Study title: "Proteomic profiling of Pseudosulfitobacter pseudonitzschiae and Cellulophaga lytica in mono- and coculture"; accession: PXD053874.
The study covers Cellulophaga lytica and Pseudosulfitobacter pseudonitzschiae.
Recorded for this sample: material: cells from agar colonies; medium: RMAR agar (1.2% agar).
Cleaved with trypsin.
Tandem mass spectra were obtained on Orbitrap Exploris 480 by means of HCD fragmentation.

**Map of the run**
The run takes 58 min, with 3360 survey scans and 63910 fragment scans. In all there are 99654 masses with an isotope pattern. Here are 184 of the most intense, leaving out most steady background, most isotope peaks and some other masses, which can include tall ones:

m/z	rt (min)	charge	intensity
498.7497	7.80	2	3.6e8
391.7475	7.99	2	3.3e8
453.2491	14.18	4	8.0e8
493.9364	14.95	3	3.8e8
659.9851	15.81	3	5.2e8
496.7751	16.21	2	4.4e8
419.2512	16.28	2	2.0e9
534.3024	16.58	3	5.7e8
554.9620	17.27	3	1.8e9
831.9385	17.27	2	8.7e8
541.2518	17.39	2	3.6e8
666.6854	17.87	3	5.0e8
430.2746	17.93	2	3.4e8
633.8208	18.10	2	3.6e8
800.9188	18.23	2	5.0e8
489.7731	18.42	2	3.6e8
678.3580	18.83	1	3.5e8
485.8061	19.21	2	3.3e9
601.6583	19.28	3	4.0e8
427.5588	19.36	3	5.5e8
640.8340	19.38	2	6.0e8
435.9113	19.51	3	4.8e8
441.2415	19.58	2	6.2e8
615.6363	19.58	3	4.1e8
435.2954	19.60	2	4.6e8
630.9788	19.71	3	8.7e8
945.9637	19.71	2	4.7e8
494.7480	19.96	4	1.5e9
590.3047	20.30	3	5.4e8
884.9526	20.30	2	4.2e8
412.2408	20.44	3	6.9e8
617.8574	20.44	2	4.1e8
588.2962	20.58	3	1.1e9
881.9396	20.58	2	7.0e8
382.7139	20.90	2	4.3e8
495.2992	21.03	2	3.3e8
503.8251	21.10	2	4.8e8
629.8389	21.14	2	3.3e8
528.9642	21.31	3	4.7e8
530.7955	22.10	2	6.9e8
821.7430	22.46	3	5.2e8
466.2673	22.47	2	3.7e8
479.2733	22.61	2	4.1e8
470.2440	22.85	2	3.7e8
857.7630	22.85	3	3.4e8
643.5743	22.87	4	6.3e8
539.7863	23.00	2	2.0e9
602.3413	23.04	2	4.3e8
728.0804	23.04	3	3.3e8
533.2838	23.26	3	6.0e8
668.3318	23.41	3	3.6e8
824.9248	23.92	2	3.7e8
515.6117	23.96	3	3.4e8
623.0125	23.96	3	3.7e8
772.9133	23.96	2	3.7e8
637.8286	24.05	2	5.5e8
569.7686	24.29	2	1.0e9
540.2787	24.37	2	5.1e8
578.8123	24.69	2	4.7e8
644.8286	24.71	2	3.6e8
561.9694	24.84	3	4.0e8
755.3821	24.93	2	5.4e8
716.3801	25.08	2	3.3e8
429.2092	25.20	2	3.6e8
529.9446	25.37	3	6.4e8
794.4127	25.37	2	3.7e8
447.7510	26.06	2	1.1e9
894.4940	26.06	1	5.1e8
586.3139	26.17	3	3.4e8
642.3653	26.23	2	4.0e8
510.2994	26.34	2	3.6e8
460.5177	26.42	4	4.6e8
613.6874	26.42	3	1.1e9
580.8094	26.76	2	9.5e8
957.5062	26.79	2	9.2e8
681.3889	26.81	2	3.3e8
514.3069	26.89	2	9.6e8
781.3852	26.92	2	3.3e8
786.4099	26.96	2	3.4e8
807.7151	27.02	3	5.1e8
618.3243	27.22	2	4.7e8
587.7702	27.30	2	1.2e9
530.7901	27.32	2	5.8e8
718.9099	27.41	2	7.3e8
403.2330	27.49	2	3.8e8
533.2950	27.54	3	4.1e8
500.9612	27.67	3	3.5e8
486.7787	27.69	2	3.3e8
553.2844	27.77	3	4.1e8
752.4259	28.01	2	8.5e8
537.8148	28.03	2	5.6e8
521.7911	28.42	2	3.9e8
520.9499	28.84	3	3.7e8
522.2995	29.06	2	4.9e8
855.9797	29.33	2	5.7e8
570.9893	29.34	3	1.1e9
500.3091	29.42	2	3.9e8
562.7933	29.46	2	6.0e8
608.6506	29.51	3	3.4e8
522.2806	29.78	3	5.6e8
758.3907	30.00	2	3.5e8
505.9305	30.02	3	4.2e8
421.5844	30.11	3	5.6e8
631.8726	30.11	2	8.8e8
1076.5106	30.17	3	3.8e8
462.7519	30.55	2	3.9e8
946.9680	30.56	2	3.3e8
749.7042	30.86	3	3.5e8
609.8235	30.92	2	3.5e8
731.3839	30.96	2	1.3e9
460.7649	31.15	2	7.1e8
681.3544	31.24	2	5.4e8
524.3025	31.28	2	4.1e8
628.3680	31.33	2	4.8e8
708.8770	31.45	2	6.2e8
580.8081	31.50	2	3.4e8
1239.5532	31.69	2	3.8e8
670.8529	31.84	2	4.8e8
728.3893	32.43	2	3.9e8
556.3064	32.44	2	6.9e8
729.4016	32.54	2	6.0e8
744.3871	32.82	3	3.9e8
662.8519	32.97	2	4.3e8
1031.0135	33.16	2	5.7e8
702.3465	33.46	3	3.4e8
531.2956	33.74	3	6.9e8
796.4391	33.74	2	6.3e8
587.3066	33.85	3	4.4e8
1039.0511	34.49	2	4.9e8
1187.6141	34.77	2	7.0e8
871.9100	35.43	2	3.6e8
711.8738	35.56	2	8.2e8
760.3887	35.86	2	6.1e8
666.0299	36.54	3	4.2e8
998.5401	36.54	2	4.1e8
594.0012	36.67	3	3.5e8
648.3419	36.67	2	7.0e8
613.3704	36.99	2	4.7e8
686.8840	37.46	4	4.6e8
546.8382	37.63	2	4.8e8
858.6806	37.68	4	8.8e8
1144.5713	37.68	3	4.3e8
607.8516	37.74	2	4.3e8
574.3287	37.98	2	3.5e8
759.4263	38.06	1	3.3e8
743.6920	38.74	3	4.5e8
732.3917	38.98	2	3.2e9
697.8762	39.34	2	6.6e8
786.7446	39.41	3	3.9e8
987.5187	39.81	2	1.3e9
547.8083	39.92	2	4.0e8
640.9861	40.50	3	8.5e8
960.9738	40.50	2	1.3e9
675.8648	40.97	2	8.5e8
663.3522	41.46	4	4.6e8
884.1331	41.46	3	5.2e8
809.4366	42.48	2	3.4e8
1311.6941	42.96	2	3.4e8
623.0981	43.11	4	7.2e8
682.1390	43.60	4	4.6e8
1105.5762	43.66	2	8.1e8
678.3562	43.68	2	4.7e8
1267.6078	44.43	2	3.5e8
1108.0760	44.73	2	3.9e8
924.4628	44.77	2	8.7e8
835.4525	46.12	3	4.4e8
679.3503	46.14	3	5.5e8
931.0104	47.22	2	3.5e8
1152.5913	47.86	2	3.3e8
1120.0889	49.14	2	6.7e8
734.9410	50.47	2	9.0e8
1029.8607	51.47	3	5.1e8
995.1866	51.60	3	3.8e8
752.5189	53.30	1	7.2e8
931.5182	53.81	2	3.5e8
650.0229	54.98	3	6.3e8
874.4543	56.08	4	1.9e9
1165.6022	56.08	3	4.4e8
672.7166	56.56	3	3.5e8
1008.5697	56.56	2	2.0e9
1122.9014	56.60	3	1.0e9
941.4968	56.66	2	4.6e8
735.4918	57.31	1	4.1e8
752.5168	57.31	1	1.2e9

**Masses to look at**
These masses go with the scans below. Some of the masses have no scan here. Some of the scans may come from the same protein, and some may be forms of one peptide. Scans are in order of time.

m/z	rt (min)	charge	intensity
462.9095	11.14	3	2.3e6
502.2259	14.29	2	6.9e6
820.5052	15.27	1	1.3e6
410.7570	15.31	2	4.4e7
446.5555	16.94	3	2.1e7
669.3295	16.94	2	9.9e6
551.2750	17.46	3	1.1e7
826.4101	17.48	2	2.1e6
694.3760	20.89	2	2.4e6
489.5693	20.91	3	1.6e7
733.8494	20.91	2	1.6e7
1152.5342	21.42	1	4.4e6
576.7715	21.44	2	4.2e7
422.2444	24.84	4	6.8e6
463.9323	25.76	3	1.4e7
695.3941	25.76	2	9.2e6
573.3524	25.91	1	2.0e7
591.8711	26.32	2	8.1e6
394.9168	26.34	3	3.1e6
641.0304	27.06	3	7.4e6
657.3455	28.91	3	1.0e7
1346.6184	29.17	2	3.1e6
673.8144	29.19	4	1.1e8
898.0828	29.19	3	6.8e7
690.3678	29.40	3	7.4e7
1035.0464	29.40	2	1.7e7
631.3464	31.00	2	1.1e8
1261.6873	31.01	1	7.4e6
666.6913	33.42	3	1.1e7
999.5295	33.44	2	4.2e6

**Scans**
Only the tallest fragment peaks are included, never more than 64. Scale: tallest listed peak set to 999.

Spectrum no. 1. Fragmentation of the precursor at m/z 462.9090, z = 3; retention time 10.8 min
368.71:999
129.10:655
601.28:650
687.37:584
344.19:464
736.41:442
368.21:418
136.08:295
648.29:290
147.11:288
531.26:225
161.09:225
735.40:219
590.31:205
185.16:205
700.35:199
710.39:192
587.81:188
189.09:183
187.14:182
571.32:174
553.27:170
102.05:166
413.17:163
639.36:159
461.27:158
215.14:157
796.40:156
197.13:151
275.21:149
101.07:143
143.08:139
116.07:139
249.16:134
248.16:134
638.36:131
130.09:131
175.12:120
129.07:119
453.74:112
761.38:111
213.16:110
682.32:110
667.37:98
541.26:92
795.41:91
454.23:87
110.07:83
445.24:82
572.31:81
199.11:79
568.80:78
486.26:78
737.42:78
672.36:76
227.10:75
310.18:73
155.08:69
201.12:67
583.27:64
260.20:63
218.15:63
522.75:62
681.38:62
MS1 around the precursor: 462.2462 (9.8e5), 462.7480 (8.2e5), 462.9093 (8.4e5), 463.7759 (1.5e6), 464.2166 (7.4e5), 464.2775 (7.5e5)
ID: KLEDDVPEADKK
How sure: 99%
Protein: tRNA-2-methylthio-N(6)-dimethylallyladenosine synthase (miaB, F0RCB9)
Identified fragments:
ion	m/z
y1-H2O	129.10
b5	601.28
y6	687.37
y6^2	344.19
y1	147.11
y5	590.31
b6	700.35
E immonium	102.05
internal PEAD	413.17
y4	461.27
y2	275.21
y1-NH3	130.09
internal PEADK	541.26
y5-H2O	572.31
b4	486.26
b5-H2O	583.27

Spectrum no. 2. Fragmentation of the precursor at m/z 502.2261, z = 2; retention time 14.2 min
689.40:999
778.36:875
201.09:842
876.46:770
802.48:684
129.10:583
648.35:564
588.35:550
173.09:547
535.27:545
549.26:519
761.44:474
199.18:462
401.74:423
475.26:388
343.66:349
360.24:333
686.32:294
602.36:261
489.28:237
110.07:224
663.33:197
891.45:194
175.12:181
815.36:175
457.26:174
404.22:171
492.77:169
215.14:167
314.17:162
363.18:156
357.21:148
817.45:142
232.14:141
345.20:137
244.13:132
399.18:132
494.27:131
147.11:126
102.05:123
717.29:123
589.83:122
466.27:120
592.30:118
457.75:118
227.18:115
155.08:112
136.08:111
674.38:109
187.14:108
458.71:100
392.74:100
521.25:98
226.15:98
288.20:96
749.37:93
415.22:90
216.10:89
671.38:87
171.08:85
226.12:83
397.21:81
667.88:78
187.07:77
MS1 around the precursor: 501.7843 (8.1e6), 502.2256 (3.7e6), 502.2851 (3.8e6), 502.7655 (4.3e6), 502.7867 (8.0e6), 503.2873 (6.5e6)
ID: STEHWMGR
How sure: 90%
Protein: tRNA-2-methylthio-N(6)-dimethylallyladenosine synthase (miaB, F0RCB9)
Identified fragments:
ion	m/z
y4	549.26
y5^2	343.66
y5	686.32
H immonium	110.07
y1	175.12
y6	815.36
y3	363.18
y2	232.14
y6-H2O^2	399.18
E immonium	102.05
y7^2	458.71
b2-H2O	171.08
Probable co-eluting peptide: AELTLDGRK, 2+, precursor 501.78. Ions: y1 147.11, b2 201.09, b3 314.17, y3 360.24, b4 415.22, y4 475.26, y5 588.35, y6 689.40, y7 802.48

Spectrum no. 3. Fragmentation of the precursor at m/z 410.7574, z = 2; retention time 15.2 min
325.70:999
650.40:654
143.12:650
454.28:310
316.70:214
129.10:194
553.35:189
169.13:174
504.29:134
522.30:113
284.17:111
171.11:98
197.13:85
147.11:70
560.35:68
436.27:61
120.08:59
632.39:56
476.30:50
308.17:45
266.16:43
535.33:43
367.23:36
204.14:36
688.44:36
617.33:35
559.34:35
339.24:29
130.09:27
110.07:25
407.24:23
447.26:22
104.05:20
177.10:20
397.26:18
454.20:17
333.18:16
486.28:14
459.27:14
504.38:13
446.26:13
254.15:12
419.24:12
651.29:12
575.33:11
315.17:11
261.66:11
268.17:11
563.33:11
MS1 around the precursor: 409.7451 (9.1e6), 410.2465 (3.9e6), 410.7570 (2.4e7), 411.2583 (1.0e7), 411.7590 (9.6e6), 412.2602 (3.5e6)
ID: GIPVGLHK
How sure: 99%
Protein: DNA gyrase subunit B (gyrB, F0RGC0)
Identified fragments:
ion	m/z
y6^2	325.70
y6	650.40
a2	143.12
y4	454.28
y1-H2O	129.10
y5	553.35
internal PV-CO	169.13
internal PVGLH	504.29
y2	284.17
b2	171.11
internal PV	197.13
y1	147.11
y4-H2O	436.27
internal GLH	308.17
y2-H2O	266.16
b4	367.23
a4	339.24
y1-NH3	130.09
H immonium	110.07
internal VGLH	407.24
y3	397.26
internal PVG	254.15
b3	268.17

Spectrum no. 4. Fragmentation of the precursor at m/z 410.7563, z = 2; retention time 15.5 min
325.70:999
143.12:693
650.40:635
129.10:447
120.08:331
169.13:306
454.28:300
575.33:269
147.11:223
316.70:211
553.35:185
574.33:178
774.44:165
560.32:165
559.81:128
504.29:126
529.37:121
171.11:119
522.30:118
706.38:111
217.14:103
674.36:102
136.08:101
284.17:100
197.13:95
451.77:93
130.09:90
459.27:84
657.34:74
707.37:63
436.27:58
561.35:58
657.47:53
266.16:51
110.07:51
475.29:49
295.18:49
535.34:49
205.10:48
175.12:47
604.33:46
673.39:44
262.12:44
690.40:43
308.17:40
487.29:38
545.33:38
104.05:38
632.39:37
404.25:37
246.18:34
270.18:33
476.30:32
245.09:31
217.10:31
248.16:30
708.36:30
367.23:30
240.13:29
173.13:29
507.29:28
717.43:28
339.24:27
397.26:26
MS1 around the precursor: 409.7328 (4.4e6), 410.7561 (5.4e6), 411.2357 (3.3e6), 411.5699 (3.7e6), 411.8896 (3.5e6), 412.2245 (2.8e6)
The same precursor as scan 3 and at about the same time. The peaks in common include that scan's b4, y1, y2, y3, y4, y5, y6 and y6^2.
ID: GIPVGLHK
How sure: 99%
Protein: DNA gyrase subunit B (gyrB, F0RGC0)
Identified fragments:
ion	m/z
y6^2	325.70
a2	143.12
y6	650.40
y1-H2O	129.10
internal PV-CO	169.13
y4	454.28
y1	147.11
y5	553.35
internal PVGLH	504.29
b2	171.11
y2	284.17
internal PV	197.13
y1-NH3	130.09
y4-H2O	436.27
y2-H2O	266.16
H immonium	110.07
internal GLH	308.17
internal VGL	270.18
b4	367.23
a4	339.24
y3	397.26

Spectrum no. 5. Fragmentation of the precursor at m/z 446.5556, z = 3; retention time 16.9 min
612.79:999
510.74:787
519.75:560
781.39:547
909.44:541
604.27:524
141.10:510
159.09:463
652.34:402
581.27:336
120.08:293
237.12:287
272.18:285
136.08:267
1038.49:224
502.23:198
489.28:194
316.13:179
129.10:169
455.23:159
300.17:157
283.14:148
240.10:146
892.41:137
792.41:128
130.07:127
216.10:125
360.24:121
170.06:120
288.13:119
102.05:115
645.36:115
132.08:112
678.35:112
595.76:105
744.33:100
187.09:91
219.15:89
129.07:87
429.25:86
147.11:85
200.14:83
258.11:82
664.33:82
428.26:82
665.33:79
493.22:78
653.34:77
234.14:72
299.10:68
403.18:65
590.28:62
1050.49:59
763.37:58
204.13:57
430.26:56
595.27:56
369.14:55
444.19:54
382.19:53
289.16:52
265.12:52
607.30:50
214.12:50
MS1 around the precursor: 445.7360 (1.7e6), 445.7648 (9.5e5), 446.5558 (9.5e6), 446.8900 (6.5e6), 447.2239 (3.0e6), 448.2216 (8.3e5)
ID: IWEQEYERGK
How sure: 99%
Protein: DNA gyrase subunit B (gyrB, F0RGC0)
Identified fragments:
ion	m/z
y9^2	612.79
y8-H2O^2	510.74
y8^2	519.75
y6	781.39
y7	909.44
y9-NH3^2	604.27
W immonium	159.09
y5	652.34
a2	272.18
Y immonium	136.08
y8	1038.49
y4	489.28
internal WE	316.13
y1-H2O	129.10
y7^2	455.23
b2	300.17
internal EQ-H2O	240.10
y7-NH3	892.41
y3	360.24
internal WE-CO	288.13
E immonium	102.05
y1	147.11
internal EQ	258.11
y6-H2O	763.37
y2	204.13
internal WEQ	444.19
y6-H2O^2	382.19

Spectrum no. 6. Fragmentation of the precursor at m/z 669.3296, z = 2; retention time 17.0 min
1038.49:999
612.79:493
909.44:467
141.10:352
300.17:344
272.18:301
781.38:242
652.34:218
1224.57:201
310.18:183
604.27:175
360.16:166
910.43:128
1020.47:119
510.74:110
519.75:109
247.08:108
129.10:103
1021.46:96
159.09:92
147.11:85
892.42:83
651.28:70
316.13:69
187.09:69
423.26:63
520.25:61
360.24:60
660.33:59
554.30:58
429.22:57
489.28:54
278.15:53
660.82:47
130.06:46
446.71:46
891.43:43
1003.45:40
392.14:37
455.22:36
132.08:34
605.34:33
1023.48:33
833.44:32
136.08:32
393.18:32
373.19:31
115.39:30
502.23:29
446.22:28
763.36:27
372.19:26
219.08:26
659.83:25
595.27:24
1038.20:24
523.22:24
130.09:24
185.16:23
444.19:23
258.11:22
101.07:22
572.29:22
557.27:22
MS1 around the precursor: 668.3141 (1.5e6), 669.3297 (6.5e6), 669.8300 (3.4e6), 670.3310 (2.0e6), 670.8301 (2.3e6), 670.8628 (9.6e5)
The same neutral mass as scan 5, at another charge and at about the same time. Recurring here: scan 5's y4, y5, y6, y7, y7^2, y8, y8^2 and y9^2.
ID: IWEQEYERGK
How sure: 99%
Protein: DNA gyrase subunit B (gyrB, F0RGC0)
Identified fragments:
ion	m/z
y8	1038.49
y9^2	612.79
y7	909.44
b2	300.17
a2	272.18
y6	781.38
y5	652.34
y9	1224.57
y9-NH3^2	604.27
y8-H2O	1020.47
y8-H2O^2	510.74
y8^2	519.75
y1-H2O	129.10
y8-NH3	1021.46
W immonium	159.09
y1	147.11
y7-NH3	892.42
internal WE	316.13
y3	360.24
p-H2O^2	660.33
b3	429.22
y4	489.28
p-NH3^2	660.82
y7-NH3^2	446.71
y7-H2O	891.43
y7^2	455.22
Y immonium	136.08
y7-H2O^2	446.22
y1-NH3	130.09
internal WEQ	444.19
internal EQ	258.11
Q immonium	101.07
b4	557.27

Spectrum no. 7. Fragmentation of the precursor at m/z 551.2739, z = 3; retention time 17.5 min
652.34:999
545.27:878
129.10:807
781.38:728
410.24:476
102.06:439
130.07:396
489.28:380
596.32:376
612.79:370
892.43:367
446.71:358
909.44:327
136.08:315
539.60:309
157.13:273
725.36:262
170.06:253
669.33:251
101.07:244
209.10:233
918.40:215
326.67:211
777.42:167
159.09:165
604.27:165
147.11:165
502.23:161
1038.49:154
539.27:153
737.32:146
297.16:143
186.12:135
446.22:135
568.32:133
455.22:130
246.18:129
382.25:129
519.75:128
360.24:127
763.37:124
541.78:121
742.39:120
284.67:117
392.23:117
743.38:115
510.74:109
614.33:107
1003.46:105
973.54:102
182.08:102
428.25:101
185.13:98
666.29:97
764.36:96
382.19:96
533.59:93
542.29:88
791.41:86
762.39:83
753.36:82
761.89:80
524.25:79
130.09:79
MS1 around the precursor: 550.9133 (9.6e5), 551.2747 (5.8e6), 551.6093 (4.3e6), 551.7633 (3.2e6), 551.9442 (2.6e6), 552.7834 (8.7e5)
Against scan 5, the neutral mass is about 314.15 Da heavier. Shared peaks include that scan's y4, y5, y6, y7, y7^2, y8, y8^2 and y9^2. Shifted by that mass: that scan's b2 to 614.33 (b5 here).
ID: EGKIWEQEYERGK
How sure: 99%
Protein: DNA gyrase subunit B (gyrB, F0RGC0)
Identified fragments:
ion	m/z
y5	652.34
p-H2O^3	545.27
y1-H2O	129.10
y6	781.38
b4-H2O	410.24
a1	102.06
y4	489.28
b5-H2O	596.32
y9^2	612.79
y7-NH3^2	446.71
y7	909.44
Y immonium	136.08
b6-H2O	725.36
y10^2	669.33
Q immonium	101.07
y5^2	326.67
W immonium	159.09
y9-NH3^2	604.27
y1	147.11
y8	1038.49
b3-H2O	297.16
y2-H2O	186.12
y7-H2O^2	446.22
y7^2	455.22
y8^2	519.75
y3	360.24
y6-H2O	763.37
b6	743.38
y8-H2O^2	510.74
b5	614.33
b4	428.25
y6-NH3	764.36
y6-H2O^2	382.19
b12^2	753.36
y12^2	761.89
y1-NH3	130.09

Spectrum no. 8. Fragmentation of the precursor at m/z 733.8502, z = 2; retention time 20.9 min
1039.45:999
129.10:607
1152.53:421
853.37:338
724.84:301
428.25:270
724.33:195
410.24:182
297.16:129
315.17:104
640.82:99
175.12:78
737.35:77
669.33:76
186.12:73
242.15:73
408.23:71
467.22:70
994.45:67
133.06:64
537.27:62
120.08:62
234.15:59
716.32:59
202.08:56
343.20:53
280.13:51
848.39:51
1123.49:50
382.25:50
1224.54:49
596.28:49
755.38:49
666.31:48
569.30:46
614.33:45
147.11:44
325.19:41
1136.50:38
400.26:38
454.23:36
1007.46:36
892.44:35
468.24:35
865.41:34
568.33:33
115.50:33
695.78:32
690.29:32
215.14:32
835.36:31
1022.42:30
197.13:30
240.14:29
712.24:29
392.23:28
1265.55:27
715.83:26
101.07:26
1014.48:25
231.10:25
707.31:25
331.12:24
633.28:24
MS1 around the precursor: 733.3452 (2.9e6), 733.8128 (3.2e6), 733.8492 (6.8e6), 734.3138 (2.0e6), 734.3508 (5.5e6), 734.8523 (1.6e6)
Against scan 7, the neutral mass is about 185.11 Da lighter. The peaks in common include scan 7's b4 and b5. Shifted by that mass, divided by the ion's charge: that scan's y3 to 175.12 (y1 here), y5 to 467.22 (y3 here), y7 to 724.33 (y5 here), y8 to 853.37 (y6 here), y12^2 to 669.33 (y10^2 here).
ID: EGKIWEQEYER
How sure: 99%
Protein: DNA gyrase subunit B (gyrB, F0RGC0)
Identified fragments:
ion	m/z
y7	1039.45
y8	1152.53
y6	853.37
p-H2O^2	724.84
b4	428.25
y5	724.33
b4-H2O	410.24
b3-H2O	297.16
b3	315.17
y9^2	640.82
y1	175.12
y10^2	669.33
internal GK	186.12
y3	467.22
b5	614.33
a4	400.26
y6-H2O	835.36
y7-NH3	1022.42
Q immonium	101.07
Probable co-eluting peptide: SNEEDHWTSFSK, 2+, precursor 733.81. Ions: y1 147.11, b2 202.08, y2 234.15, b3 331.12, y6 755.38, y8 1007.46, y9 1136.50

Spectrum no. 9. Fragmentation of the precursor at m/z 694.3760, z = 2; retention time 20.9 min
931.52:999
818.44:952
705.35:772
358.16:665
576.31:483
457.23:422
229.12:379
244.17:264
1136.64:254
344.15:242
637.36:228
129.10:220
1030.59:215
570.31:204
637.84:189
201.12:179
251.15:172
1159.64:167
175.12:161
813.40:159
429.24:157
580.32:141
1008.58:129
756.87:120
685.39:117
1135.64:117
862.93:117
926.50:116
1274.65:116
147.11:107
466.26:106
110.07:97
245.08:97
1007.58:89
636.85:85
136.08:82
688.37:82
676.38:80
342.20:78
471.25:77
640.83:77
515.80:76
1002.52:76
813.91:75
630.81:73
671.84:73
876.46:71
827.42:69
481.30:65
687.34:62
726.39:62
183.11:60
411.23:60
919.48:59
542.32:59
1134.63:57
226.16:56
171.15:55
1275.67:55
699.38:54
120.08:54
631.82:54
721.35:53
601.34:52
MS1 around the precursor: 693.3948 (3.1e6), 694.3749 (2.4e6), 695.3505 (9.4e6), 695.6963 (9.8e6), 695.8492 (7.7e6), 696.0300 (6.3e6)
ID: IDEVLIEGESKR
How sure: 99%
Protein: tRNA-2-methylthio-N(6)-dimethylallyladenosine synthase (miaB, F0RCB9)
Identified fragments:
ion	m/z
y8	931.52
y7	818.44
y6	705.35
b3	358.16
y5	576.31
b4	457.23
b2	229.12
internal DEV	344.15
y9	1030.59
b5	570.31
a2	201.12
y10	1159.64
y1	175.12
a4	429.24
y10^2	580.32
y11	1274.65
y8^2	466.26
internal DE	245.08
internal EVL	342.20
y9^2	515.80
y6-H2O	687.34

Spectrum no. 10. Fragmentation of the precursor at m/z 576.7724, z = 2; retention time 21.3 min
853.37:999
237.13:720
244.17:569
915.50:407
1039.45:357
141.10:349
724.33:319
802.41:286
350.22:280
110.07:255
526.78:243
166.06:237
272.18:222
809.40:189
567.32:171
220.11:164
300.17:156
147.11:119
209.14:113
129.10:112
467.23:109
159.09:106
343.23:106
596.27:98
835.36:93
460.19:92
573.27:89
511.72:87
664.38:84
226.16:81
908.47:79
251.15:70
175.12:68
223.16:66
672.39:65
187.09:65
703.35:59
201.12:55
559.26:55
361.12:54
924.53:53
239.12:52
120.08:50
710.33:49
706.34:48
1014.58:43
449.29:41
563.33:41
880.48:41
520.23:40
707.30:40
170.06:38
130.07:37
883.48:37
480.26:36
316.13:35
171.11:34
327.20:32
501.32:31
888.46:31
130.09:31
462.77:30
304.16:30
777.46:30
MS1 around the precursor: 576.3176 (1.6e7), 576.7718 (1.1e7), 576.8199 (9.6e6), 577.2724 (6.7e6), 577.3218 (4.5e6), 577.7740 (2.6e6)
Compared with scan 6, this peptide measures about 185.11 Da lighter. The peaks in common include that scan's b2. Shifted by that mass: that scan's y3 to 175.12 (y1 here), y4 to 304.16 (y2 here), y5 to 467.23 (y3 here), y6 to 596.27 (y4 here), y7 to 724.33 (y5 here).
ID: IWEQEYER
How sure: 99%
Protein: DNA gyrase subunit B (gyrB, F0RGC0)
Identified fragments:
ion	m/z
y6	853.37
y7	1039.45
y5	724.33
a2	272.18
b2	300.17
y3	467.23
W immonium	159.09
y4	596.27
y6-H2O	835.36
y7-NH3^2	511.72
y1	175.12
y7^2	520.23
y5-NH3	707.30
y2	304.16
Probable co-eluting peptide: VHIVNMDVPK, 2+, precursor 576.32. Ions: y1 147.11, b2 237.13, y2 244.17, y3 343.23, b3 350.22, b4 449.29, b5 563.33, y6 703.35, y7 802.41, b7 809.40, b8 908.47, y8 915.50

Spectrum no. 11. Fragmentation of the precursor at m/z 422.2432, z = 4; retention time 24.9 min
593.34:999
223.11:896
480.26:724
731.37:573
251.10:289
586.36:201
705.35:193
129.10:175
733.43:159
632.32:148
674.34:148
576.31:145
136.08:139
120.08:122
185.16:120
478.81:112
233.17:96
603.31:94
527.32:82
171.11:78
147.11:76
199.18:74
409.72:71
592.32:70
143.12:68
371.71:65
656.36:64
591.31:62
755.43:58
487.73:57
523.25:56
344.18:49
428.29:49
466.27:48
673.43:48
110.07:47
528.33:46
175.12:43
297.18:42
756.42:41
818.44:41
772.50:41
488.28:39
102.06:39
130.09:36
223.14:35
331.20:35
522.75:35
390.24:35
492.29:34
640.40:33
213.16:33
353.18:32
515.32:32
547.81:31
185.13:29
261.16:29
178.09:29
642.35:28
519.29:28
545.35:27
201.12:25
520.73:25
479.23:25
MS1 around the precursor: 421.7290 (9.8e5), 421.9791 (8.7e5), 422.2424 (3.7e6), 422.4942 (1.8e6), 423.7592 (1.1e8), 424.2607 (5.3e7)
Compared with scan 9, this peptide measures about 298.21 Da heavier. Recurring here: that scan's y1, y5, y6, y7 and y8^2. Shifted by that mass: scan 9's b2 to 527.32 (b5 here), b3 to 656.36 (b6 here), b4 to 755.43 (b7 here).
ID: LGKIDEVLIEGESKR
How sure: 90%
Protein: tRNA-2-methylthio-N(6)-dimethylallyladenosine synthase (miaB, F0RCB9)
Identified fragments:
ion	m/z
y6	705.35
y5	576.31
b5	527.32
b2	171.11
y7^2	409.72
a2	143.12
b6	656.36
b7	755.43
y6-H2O^2	344.18
y8^2	466.27
y1	175.12
b14^2	756.42
y7	818.44
E immonium	102.06
y3	390.24
y6^2	353.18
y4	519.29

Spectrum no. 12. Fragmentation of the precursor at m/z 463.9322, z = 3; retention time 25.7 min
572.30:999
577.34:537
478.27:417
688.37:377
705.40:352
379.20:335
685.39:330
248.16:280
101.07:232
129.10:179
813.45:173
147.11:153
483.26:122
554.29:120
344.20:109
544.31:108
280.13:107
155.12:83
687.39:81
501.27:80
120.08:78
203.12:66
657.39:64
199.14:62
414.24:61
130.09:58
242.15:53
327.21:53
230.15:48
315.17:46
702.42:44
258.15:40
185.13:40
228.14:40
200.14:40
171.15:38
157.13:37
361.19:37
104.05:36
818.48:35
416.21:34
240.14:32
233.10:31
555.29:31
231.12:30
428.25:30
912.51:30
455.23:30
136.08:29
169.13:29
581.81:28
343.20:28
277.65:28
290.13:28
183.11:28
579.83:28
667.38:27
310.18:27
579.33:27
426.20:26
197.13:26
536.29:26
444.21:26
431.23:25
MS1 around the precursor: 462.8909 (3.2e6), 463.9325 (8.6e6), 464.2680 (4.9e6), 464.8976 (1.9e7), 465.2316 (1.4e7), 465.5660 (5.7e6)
ID: KEGVSALQVVMTK
How sure: 99%
Protein: DNA gyrase subunit B (gyrB, F0RGC0)
Identified fragments:
ion	m/z
b6	572.30
y5	577.34
y4	478.27
y6-NH3	688.37
y6	705.40
y3	379.20
b7	685.39
y2	248.16
Q immonium	101.07
y1-H2O	129.10
b8	813.45
y1	147.11
b5-H2O	483.26
b6-H2O	554.29
y6-H2O^2	344.20
a6	544.31
y6-H2O	687.39
b5	501.27
internal VM-CO	203.12
a7	657.39
internal VV	199.14
b4	414.24
y1-NH3	130.09
internal LQ	242.15
internal QVV	327.21
a2	230.15
b3	315.17
b2	258.15
internal AL	185.13
internal QV	228.14
internal QV-CO	200.14
internal VV-CO	171.15
internal AL-CO	157.13
y3-H2O	361.19
M immonium	104.05
y7	818.48
b2-H2O	240.14
internal MT	233.10
internal VM	231.12
b9	912.51
b7^2	343.20
b6-H2O^2	277.65
b7-H2O	667.38
internal VVMT	431.23

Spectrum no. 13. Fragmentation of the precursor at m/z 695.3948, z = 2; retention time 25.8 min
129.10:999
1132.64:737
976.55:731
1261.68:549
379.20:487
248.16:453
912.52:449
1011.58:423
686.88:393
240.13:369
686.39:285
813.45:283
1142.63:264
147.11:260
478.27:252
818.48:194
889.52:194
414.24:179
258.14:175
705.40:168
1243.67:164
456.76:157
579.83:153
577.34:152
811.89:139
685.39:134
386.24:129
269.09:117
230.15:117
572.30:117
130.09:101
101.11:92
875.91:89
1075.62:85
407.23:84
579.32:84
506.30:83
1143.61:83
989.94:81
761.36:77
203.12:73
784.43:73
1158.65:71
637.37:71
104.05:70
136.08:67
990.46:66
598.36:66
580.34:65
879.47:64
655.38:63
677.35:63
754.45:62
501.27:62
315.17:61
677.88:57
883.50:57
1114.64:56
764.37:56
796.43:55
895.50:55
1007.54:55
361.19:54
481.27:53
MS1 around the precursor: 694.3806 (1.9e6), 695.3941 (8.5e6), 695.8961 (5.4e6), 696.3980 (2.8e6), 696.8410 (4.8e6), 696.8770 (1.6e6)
The same neutral mass as scan 12, at another charge and at about the same time. Shared peaks include scan 12's b9, y1, y2, y3, y4, y5, y6 and y7.
ID: KEGVSALQVVMTK
How sure: 99%
Protein: DNA gyrase subunit B (gyrB, F0RGC0)
Identified fragments:
ion	m/z
y1-H2O	129.10
y11	1132.64
y9	976.55
y12	1261.68
y3	379.20
y2	248.16
b9	912.52
b10	1011.58
p-NH3^2	686.88
b2-H2O	240.13
p-H2O^2	686.39
b8	813.45
b11	1142.63
y1	147.11
y4	478.27
y7	818.48
y8	889.52
b4	414.24
b2	258.14
y6	705.40
b12	1243.67
b9^2	456.76
y5	577.34
b7	685.39
a4	386.24
a2	230.15
b6	572.30
y1-NH3	130.09
a1	101.11
y10	1075.62
b8^2	407.23
b10^2	506.30
M immonium	104.05
b5	501.27
b3	315.17
y11-H2O	1114.64
b8-NH3	796.43
b9-NH3	895.50
y3-H2O	361.19

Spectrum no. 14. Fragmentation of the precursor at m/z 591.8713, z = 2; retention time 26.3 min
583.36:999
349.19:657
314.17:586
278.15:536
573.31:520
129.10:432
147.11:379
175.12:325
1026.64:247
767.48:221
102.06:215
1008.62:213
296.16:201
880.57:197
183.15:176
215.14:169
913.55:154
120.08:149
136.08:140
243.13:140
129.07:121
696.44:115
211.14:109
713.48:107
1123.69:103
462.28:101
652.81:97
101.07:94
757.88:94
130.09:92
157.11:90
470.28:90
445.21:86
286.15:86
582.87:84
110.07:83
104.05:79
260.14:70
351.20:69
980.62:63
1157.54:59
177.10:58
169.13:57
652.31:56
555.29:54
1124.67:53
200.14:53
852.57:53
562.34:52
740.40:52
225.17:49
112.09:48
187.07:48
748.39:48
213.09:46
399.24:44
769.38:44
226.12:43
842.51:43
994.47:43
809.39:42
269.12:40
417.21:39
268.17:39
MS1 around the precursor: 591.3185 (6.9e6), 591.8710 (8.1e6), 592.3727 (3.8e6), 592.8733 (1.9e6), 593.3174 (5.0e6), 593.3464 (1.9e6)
ID: RLAEIIALQR
How sure: 99%
Protein: tRNA-2-methylthio-N(6)-dimethylallyladenosine synthase (miaB, F0RCB9)
Identified fragments:
ion	m/z
b5	583.36
internal LAE	314.17
y1	175.12
y9	1026.64
b7	767.48
E immonium	102.06
b9	1008.62
internal LAE-H2O	296.16
b8	880.57
y8	913.55
b6	696.44
y6	713.48
Q immonium	101.07
y1-H2O	157.11
b4	470.28
y2-NH3	286.15
p-H2O^2	582.87
a9	980.62
a8	852.57
R-NH3 immonium	112.09
y3-NH3	399.24
y7	842.51

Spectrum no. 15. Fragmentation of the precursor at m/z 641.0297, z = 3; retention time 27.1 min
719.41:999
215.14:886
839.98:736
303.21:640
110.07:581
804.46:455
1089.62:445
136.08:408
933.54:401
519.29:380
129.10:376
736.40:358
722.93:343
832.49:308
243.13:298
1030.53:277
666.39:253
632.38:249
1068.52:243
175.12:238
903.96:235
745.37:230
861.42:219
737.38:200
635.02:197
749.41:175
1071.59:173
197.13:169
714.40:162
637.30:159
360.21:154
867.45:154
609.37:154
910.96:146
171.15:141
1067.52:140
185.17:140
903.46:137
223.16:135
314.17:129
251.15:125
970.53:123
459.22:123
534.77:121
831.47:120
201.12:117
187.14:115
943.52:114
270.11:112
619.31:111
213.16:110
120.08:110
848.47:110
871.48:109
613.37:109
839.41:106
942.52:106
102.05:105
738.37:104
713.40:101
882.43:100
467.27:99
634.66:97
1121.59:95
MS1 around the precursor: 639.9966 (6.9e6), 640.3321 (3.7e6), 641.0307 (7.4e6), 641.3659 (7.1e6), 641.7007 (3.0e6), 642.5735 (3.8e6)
ID: ELAYLNKGVTISITDKR
How sure: 99%
Protein: DNA gyrase subunit B (gyrB, F0RGC0)
Identified fragments:
ion	m/z
y6	719.41
a2	215.14
y15^2	839.98
y2	303.21
y14^2	804.46
y10	1089.62
Y immonium	136.08
y8	933.54
y4	519.29
y13^2	722.93
y7	832.49
b2	243.13
y12^2	666.39
y5	632.38
y1	175.12
p-H2O^3	635.02
b10-H2O	1071.59
y6^2	360.21
y11^2	609.37
b3	314.17
b9-H2O	970.53
b4-H2O	459.22
y15-NH3^2	831.47
internal VT	201.12
b8-H2O	871.48
a1	102.05
y8^2	467.27

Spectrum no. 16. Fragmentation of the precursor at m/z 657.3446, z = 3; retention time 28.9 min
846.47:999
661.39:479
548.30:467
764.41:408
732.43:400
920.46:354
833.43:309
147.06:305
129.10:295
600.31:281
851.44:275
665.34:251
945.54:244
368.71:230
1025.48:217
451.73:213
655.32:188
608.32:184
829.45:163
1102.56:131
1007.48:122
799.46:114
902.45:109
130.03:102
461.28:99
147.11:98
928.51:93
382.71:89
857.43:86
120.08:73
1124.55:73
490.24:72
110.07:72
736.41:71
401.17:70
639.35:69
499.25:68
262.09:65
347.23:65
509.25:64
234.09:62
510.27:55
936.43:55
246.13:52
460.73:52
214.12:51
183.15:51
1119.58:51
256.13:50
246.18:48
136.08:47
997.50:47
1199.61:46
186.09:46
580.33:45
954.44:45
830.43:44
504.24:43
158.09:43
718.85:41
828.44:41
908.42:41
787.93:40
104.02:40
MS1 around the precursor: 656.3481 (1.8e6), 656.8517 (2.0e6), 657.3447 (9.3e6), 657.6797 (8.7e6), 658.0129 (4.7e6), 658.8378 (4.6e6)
ID: SGGLHGVGVSC[+71.0371]VNALSNSLK
How sure: 90%
Protein: DNA gyrase subunit B (gyrB, F0RGC0)
Identified fragments:
ion	m/z
y8	846.47
y6	661.39
y5	548.30
b9	764.41
y7	732.43
b10-H2O	833.43
y1-H2O	129.10
b10	851.44
b8	665.34
y9	945.54
b11	1025.48
b14^2	655.32
b7	608.32
y8-NH3	829.45
y10-NH3	1102.56
b11-H2O	1007.48
y4	461.28
y1	147.11
y9-NH3	928.51
b9^2	382.71
b12	1124.55
H immonium	110.07
a9	736.41
internal SC[+71.0371]	262.09
y3	347.23
b6	509.25
internal SC[+71.0371]-CO	234.09
internal VN	214.12
y10	1119.58
a11	997.50
internal NA	186.09
b11-H2O^2	504.24
internal NA-CO	158.09
y16^2	828.44

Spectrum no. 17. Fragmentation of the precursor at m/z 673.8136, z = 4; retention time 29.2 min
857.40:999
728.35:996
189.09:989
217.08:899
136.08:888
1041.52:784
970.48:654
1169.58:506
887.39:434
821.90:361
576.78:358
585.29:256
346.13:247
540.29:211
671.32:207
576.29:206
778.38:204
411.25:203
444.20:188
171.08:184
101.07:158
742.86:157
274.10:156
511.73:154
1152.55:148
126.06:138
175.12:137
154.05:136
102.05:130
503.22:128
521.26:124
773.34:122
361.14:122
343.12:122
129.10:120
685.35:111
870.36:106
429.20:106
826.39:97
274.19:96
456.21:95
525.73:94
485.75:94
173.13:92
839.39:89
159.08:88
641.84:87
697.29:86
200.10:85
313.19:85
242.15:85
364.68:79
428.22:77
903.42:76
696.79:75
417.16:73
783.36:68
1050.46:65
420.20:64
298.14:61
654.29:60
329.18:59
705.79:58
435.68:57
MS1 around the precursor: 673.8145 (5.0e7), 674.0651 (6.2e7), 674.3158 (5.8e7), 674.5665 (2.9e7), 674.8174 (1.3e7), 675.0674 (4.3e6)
ID: SEEANKNNYSADSIQALEGMEHVR
How sure: 99%
Protein: DNA gyrase subunit B (gyrB, F0RGC0)
Identified fragments:
ion	m/z
y7	857.40
y6	728.35
a2	189.09
b2	217.08
Y immonium	136.08
y9	1041.52
y8	970.48
y10	1169.58
b8	887.39
y15^2	821.90
y10-NH3^2	576.78
y10^2	585.29
b3	346.13
y4	540.29
y10-H2O^2	576.29
y14^2	778.38
y3	411.25
b8^2	444.20
Q immonium	101.07
y13^2	742.86
internal SAD	274.10
y10-NH3	1152.55
y1	175.12
E immonium	102.05
y9^2	521.26
b7	773.34
internal SADS	361.14
y12^2	685.35
b8-NH3	870.36
y7^2	429.20
y2	274.19
b9^2	525.73
y8^2	485.75
y7-H2O	839.39
internal SA	159.08
y11^2	641.84
b13-H2O^2 M+1	697.29
internal QA	200.10
internal IQA	313.19
internal IQ	242.15
y6^2	364.68
y16^2	903.42
b13-H2O^2	696.79
b4	417.16
b9	1050.46
y7-H2O^2	420.20
internal SIQ	329.18
b8-NH3^2	435.68

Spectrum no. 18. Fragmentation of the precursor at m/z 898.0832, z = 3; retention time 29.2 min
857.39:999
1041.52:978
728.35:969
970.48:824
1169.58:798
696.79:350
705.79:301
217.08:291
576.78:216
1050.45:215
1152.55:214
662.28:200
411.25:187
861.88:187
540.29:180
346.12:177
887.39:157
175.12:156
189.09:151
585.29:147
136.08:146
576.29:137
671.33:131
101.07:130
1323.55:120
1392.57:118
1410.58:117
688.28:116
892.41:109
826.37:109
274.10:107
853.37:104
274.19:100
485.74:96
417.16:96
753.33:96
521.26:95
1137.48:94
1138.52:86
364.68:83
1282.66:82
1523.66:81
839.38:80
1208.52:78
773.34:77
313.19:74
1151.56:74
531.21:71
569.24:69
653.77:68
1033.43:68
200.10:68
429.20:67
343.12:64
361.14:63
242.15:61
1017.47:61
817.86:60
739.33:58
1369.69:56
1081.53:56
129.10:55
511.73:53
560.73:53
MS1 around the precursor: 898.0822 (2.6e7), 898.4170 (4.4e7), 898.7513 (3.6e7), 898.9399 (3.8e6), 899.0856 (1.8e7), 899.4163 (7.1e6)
The same neutral mass as scan 17, in a different charge state and at about the same time. Shared peaks include that scan's y7, y7^2, y8, y8^2, y9, y9^2, y10 and y10^2.
ID: SEEANKNNYSADSIQALEGMEHVR
How sure: 99%
Protein: DNA gyrase subunit B (gyrB, F0RGC0)
Identified fragments:
ion	m/z
y7	857.39
y9	1041.52
y6	728.35
y8	970.48
y10	1169.58
b13-H2O^2	696.79
b13^2	705.79
b2	217.08
y10-NH3^2	576.78
b9	1050.45
y10-NH3	1152.55
b12^2	662.28
y3	411.25
b16^2	861.88
y4	540.29
b3	346.12
b8	887.39
y1	175.12
a2	189.09
y10^2	585.29
Y immonium	136.08
y10-H2O^2	576.29
y5	671.33
Q immonium	101.07
b12	1323.55
b13-H2O	1392.57
b13	1410.58
p-NH3^3	892.41
b15^2	826.37
internal SAD	274.10
b16-NH3^2	853.37
y2	274.19
y8^2	485.74
b4	417.16
b14-H2O^2	753.33
y9^2	521.26
b10	1137.48
y6^2	364.68
y11	1282.66
b14	1523.66
y7-H2O	839.38
b11	1208.52
b7	773.34
internal IQA	313.19
y10-H2O	1151.56
b5	531.21
b10^2	569.24
b12-NH3^2	653.77
b9-NH3	1033.43
internal QA	200.10
y7^2	429.20
internal SADS	361.14
internal IQ	242.15
y18^2	1017.47
b15-NH3^2	817.86
y12	1369.69
y19^2	1081.53
b10-NH3^2	560.73

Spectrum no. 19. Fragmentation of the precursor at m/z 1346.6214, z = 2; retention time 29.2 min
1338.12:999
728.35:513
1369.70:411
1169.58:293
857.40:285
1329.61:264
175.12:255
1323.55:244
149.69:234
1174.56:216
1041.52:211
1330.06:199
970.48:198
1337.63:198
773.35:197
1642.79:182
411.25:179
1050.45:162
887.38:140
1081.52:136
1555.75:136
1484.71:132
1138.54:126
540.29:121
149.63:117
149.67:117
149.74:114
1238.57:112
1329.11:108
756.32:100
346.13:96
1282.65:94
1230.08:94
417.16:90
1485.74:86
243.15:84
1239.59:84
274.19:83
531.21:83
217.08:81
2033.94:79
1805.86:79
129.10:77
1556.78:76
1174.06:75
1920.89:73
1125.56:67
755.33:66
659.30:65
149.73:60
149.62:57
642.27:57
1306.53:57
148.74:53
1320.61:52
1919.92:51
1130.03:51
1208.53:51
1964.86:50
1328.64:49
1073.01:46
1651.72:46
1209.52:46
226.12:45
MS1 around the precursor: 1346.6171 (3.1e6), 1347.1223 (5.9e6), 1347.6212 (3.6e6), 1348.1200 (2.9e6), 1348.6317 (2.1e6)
The same neutral mass as scan 18, in a different charge state and at about the same time. Recurring here: scan 18's y6, y7, y8, y9, y10, y11, y12 and y19^2.
ID: SEEANKNNYSADSIQALEGMEHVR
How sure: 99%
Protein: DNA gyrase subunit B (gyrB, F0RGC0)
Identified fragments:
ion	m/z
p-NH3^2	1338.12
y6	728.35
y12	1369.70
y10	1169.58
y7	857.40
y1	175.12
b12	1323.55
y9	1041.52
y8	970.48
p-H2O^2	1337.63
b7	773.35
y15	1642.79
y3	411.25
b9	1050.45
b8	887.38
y19^2	1081.52
y14	1555.75
y13	1484.71
y20^2	1138.54
y4	540.29
y22^2	1238.57
b7-NH3	756.32
b3	346.13
y11	1282.65
y22-NH3^2	1230.08
b4	417.16
internal NK	243.15
y2	274.19
b5	531.21
b2	217.08
y18	2033.94
y16	1805.86
y21^2	1174.06
b7-H2O	755.33
b6	659.30
b6-NH3	642.27
b12-NH3	1306.53
y17	1919.92
y20-NH3^2	1130.03
b11	1208.53
b18	1964.86
y19-NH3^2	1073.01
b15	1651.72

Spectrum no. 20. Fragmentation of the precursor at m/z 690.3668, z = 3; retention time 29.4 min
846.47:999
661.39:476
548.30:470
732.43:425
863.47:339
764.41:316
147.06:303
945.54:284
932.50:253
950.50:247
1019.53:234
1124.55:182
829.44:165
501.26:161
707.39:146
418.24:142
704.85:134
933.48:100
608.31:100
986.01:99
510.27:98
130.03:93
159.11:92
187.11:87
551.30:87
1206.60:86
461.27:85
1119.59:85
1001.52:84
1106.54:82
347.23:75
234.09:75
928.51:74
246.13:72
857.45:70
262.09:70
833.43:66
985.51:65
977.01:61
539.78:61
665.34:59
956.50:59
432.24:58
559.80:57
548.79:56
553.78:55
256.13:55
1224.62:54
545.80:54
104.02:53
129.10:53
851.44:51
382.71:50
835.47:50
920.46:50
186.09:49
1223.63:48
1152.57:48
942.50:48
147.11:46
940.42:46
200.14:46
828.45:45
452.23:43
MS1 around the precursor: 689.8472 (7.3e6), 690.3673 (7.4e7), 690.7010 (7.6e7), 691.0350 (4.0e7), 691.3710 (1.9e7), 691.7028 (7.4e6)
Compared with scan 16, the neutral mass is about 99.07 Da heavier. Shared peaks include scan 16's y3, y4, y5, y6, y7, y8, y9 and y10. Moved by the same mass, divided by the ion's charge: scan 16's b6 to 608.31 (b7 here), b7 to 707.39 (b8 here), b8 to 764.41 (b9 here), b9 to 863.47 (b10 here), b9^2 to 432.24 (b10^2 here).
ID: VSGGLHGVGVSC[+71.0371]VNALSNSLK
How sure: 90%
Protein: DNA gyrase subunit B (gyrB, F0RGC0)
Identified fragments:
ion	m/z
y8	846.47
y6	661.39
y5	548.30
y7	732.43
b10	863.47
b9	764.41
y9	945.54
b11-H2O	932.50
b11	950.50
b12	1124.55
y8-NH3	829.44
b8	707.39
b15^2	704.85
y19-NH3^2	933.48
b7	608.31
y20^2 M+1	986.01
a2	159.11
b2	187.11
b6	551.30
y11	1206.60
y4	461.27
y10	1119.59
b12-H2O	1106.54
y3	347.23
internal SC[+71.0371]-CO	234.09
y9-NH3	928.51
internal SC[+71.0371]	262.09
y20^2	985.51
y20-NH3^2	977.01
b10^2	432.24
b12-H2O^2	553.78
y1-H2O	129.10
b9^2	382.71
a10	835.47
internal NA	186.09
b13	1223.63
y1	147.11

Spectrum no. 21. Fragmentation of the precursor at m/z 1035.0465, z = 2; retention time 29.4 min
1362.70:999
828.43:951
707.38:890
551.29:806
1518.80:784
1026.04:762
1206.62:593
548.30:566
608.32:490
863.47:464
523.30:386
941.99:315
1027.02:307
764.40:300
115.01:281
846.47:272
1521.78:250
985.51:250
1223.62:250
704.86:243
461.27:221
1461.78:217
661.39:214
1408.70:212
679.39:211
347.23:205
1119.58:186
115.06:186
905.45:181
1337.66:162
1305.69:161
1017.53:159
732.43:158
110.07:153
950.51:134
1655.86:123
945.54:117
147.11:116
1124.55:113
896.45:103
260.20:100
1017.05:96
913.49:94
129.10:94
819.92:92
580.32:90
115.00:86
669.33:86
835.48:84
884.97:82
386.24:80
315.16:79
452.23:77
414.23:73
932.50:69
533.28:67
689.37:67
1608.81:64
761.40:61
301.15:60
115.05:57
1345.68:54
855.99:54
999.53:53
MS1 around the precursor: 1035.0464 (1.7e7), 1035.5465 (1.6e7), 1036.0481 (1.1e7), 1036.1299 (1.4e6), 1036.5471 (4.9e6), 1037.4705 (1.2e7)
Same neutral mass as scan 20, in a different charge state and at about the same time. The peaks in common include scan 20's y5, y6, y7, y8, y9, y10, y11 and y20^2.
ID: VSGGLHGVGVSC[+71.0371]VNALSNSLK
How sure: 90%
Protein: DNA gyrase subunit B (gyrB, F0RGC0)
Identified fragments:
ion	m/z
y13	1362.70
y16^2	828.43
b8	707.38
b6	551.29
y15	1518.80
p-H2O^2	1026.04
y11	1206.62
y5	548.30
b7	608.32
b10	863.47
a6	523.30
y19^2	941.99
b9	764.40
y8	846.47
b16	1521.78
y20^2	985.51
b13	1223.62
b15^2	704.86
y4	461.27
y14	1461.78
y6	661.39
b15	1408.70
a8	679.39
y3	347.23
y10	1119.58
b19^2	905.45
b14	1337.66
y12	1305.69
y7	732.43
H immonium	110.07
b11	950.51
y16	1655.86
y9	945.54
y1	147.11
b12	1124.55
b19-H2O^2	896.45
y2	260.20
y18^2	913.49
y1-H2O	129.10
y16-NH3^2	819.92
a7	580.32
b14^2	669.33
a10	835.48
y17^2	884.97
a5	386.24
internal LSN	315.16
b5	414.23
b11-H2O	932.50
b6-H2O	533.28
b8-H2O	689.37
b17	1608.81
b16^2	761.40
b4	301.15
y13-NH3	1345.68

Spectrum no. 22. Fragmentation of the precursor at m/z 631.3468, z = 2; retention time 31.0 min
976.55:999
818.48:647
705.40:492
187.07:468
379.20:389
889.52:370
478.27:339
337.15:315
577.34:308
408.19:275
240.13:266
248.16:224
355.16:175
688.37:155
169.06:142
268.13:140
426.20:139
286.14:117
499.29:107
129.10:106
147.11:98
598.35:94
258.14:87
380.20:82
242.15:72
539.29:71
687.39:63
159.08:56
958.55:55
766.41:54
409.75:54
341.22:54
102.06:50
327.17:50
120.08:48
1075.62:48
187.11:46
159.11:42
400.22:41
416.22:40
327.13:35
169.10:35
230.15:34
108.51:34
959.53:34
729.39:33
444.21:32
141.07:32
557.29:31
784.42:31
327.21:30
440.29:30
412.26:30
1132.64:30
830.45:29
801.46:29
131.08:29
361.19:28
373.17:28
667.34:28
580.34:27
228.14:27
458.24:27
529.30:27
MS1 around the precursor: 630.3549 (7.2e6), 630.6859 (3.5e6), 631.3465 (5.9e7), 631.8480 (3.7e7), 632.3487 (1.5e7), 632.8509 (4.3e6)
Compared with scan 12, the neutral mass is about 128.10 Da lighter. The peaks in common include scan 12's y1, y2, y3, y4, y5, y6 and y7. Shifted by that mass: that scan's b3 to 187.07 (b2 here), b4 to 286.14 (b3 here), b5 to 373.17 (b4 here), b6 to 444.21 (b5 here), b7 to 557.29 (b6 here).
ID: EGVSALQVVMTK
How sure: 99%
Protein: DNA gyrase subunit B (gyrB, F0RGC0)
Identified fragments:
ion	m/z
y9	976.55
y7	818.48
y6	705.40
b2	187.07
y3	379.20
y8	889.52
y4	478.27
y5	577.34
y2	248.16
b4-H2O	355.16
y6-NH3	688.37
b2-H2O	169.06
b3-H2O	268.13
b5-H2O	426.20
b3	286.14
y1-H2O	129.10
y1	147.11
a3	258.14
internal LQ	242.15
b6-H2O	539.29
y6-H2O	687.39
a2	159.08
y9-H2O	958.55
b8-H2O	766.41
y7^2	409.75
internal LQV	341.22
a1	102.06
y10	1075.62
internal VS	187.11
internal VS-CO	159.11
internal SALQ	400.22
a5	416.22
internal VS-H2O	169.10
y2-H2O	230.15
b5	444.21
b6	557.29
b8	784.42
internal LQVV	440.29
internal ALQV	412.26
y11	1132.64
y7-NH3	801.46
y3-H2O	361.19
b4	373.17
b7-H2O	667.34
internal QV	228.14
a6	529.30

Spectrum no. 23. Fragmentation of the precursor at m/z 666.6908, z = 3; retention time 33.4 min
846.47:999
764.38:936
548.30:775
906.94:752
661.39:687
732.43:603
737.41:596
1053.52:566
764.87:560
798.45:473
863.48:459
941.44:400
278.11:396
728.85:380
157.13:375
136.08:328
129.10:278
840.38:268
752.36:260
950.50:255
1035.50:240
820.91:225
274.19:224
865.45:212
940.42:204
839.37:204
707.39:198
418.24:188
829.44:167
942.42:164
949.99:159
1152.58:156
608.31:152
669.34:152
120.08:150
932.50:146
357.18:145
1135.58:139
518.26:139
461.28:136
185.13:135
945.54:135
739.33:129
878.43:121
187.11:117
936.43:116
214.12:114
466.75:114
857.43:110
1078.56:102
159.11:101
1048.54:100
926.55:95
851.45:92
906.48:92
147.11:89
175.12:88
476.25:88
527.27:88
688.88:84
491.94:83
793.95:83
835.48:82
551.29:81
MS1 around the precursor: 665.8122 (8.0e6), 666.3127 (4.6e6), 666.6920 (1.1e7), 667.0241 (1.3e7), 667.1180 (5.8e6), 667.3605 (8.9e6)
Relative to scan 21, this peptide measures about 71.03 Da lighter. Shared peaks include scan 21's b11, y1, y4, y5, y6, y7, y8 and y9. Moved by the same mass, divided by the ion's charge: that scan's b12 to 1053.52, b13 to 1152.58, b15^2 to 669.34, y10 to 1048.54, y11 to 1135.58.
ID: VSGGLHGVGVSCVNALSNSLK
How sure: 90%
Protein: DNA gyrase subunit B (gyrB, F0RGC0)
Identified fragments:
ion	m/z
y8	846.47
y5	548.30
y6	661.39
y7	732.43
b12	1053.52
b10	863.48
internal AL-CO	157.13
y1-H2O	129.10
b11	950.50
b12-H2O	1035.50
b8	707.39
y8-NH3	829.44
y20^2	949.99
b13	1152.58
b7	608.31
b15^2	669.34
b11-H2O	932.50
y11	1135.58
b12-H2O^2	518.26
y4	461.28
internal AL	185.13
y9	945.54
b2	187.11
internal VN	214.12
b11-H2O^2	466.75
a2	159.11
y10	1048.54
y19^2	906.48
y1	147.11
b12^2	527.27
a10	835.48
b6	551.29

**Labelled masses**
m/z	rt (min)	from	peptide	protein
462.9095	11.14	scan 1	KLEDDVPEADKK	miaB
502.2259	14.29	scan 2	STEHWMGR	miaB
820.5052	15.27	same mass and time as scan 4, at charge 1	GIPVGLHK	gyrB
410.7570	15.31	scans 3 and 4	GIPVGLHK	gyrB
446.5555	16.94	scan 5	IWEQEYERGK	gyrB
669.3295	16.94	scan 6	IWEQEYERGK	gyrB
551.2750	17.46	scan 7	EGKIWEQEYERGK	gyrB
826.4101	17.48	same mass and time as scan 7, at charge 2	EGKIWEQEYERGK	gyrB
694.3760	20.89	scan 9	IDEVLIEGESKR	miaB
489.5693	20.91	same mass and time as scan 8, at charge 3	EGKIWEQEYER	gyrB
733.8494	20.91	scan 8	EGKIWEQEYER	gyrB
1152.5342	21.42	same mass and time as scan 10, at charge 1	IWEQEYER	gyrB
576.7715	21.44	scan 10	IWEQEYER	gyrB
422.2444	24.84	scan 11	LGKIDEVLIEGESKR	miaB
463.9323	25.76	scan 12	KEGVSALQVVMTK	gyrB
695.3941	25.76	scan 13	KEGVSALQVVMTK	gyrB
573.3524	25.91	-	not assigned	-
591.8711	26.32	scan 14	RLAEIIALQR	miaB
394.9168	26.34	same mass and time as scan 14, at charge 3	RLAEIIALQR	miaB
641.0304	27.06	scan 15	ELAYLNKGVTISITDKR	gyrB
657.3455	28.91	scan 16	SGGLHGVGVSC[+71.0371]VNALSNSLK	gyrB
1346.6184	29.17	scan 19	SEEANKNNYSADSIQALEGMEHVR	gyrB
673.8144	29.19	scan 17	SEEANKNNYSADSIQALEGMEHVR	gyrB
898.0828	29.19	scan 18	SEEANKNNYSADSIQALEGMEHVR	gyrB
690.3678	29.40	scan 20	VSGGLHGVGVSC[+71.0371]VNALSNSLK	gyrB
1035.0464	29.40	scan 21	VSGGLHGVGVSC[+71.0371]VNALSNSLK	gyrB
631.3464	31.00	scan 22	EGVSALQVVMTK	gyrB
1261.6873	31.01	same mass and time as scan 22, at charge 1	EGVSALQVVMTK	gyrB
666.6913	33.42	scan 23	VSGGLHGVGVSCVNALSNSLK	gyrB
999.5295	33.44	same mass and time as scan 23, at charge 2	VSGGLHGVGVSCVNALSNSLK	gyrB

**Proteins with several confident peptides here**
- Scans 1, 2, 9, 11 and 14: 5 peptides of tRNA-2-methylthio-N(6)-dimethylallyladenosine synthase (miaB, F0RCB9). These scans cover residues 385-396, 398-407 and 418-440 of its 480 residues.
- Scans 3, 4, 5, 6, 7, 8, 10, 12, 13, 15, 16, 17, 18, 19, 20, 21, 22 and 23: 11 peptides of DNA gyrase subunit B (gyrB, F0RGC0). These scans cover residues 2-25, 81-101, 115-135, 141-153 and 197-213 of its 646 residues.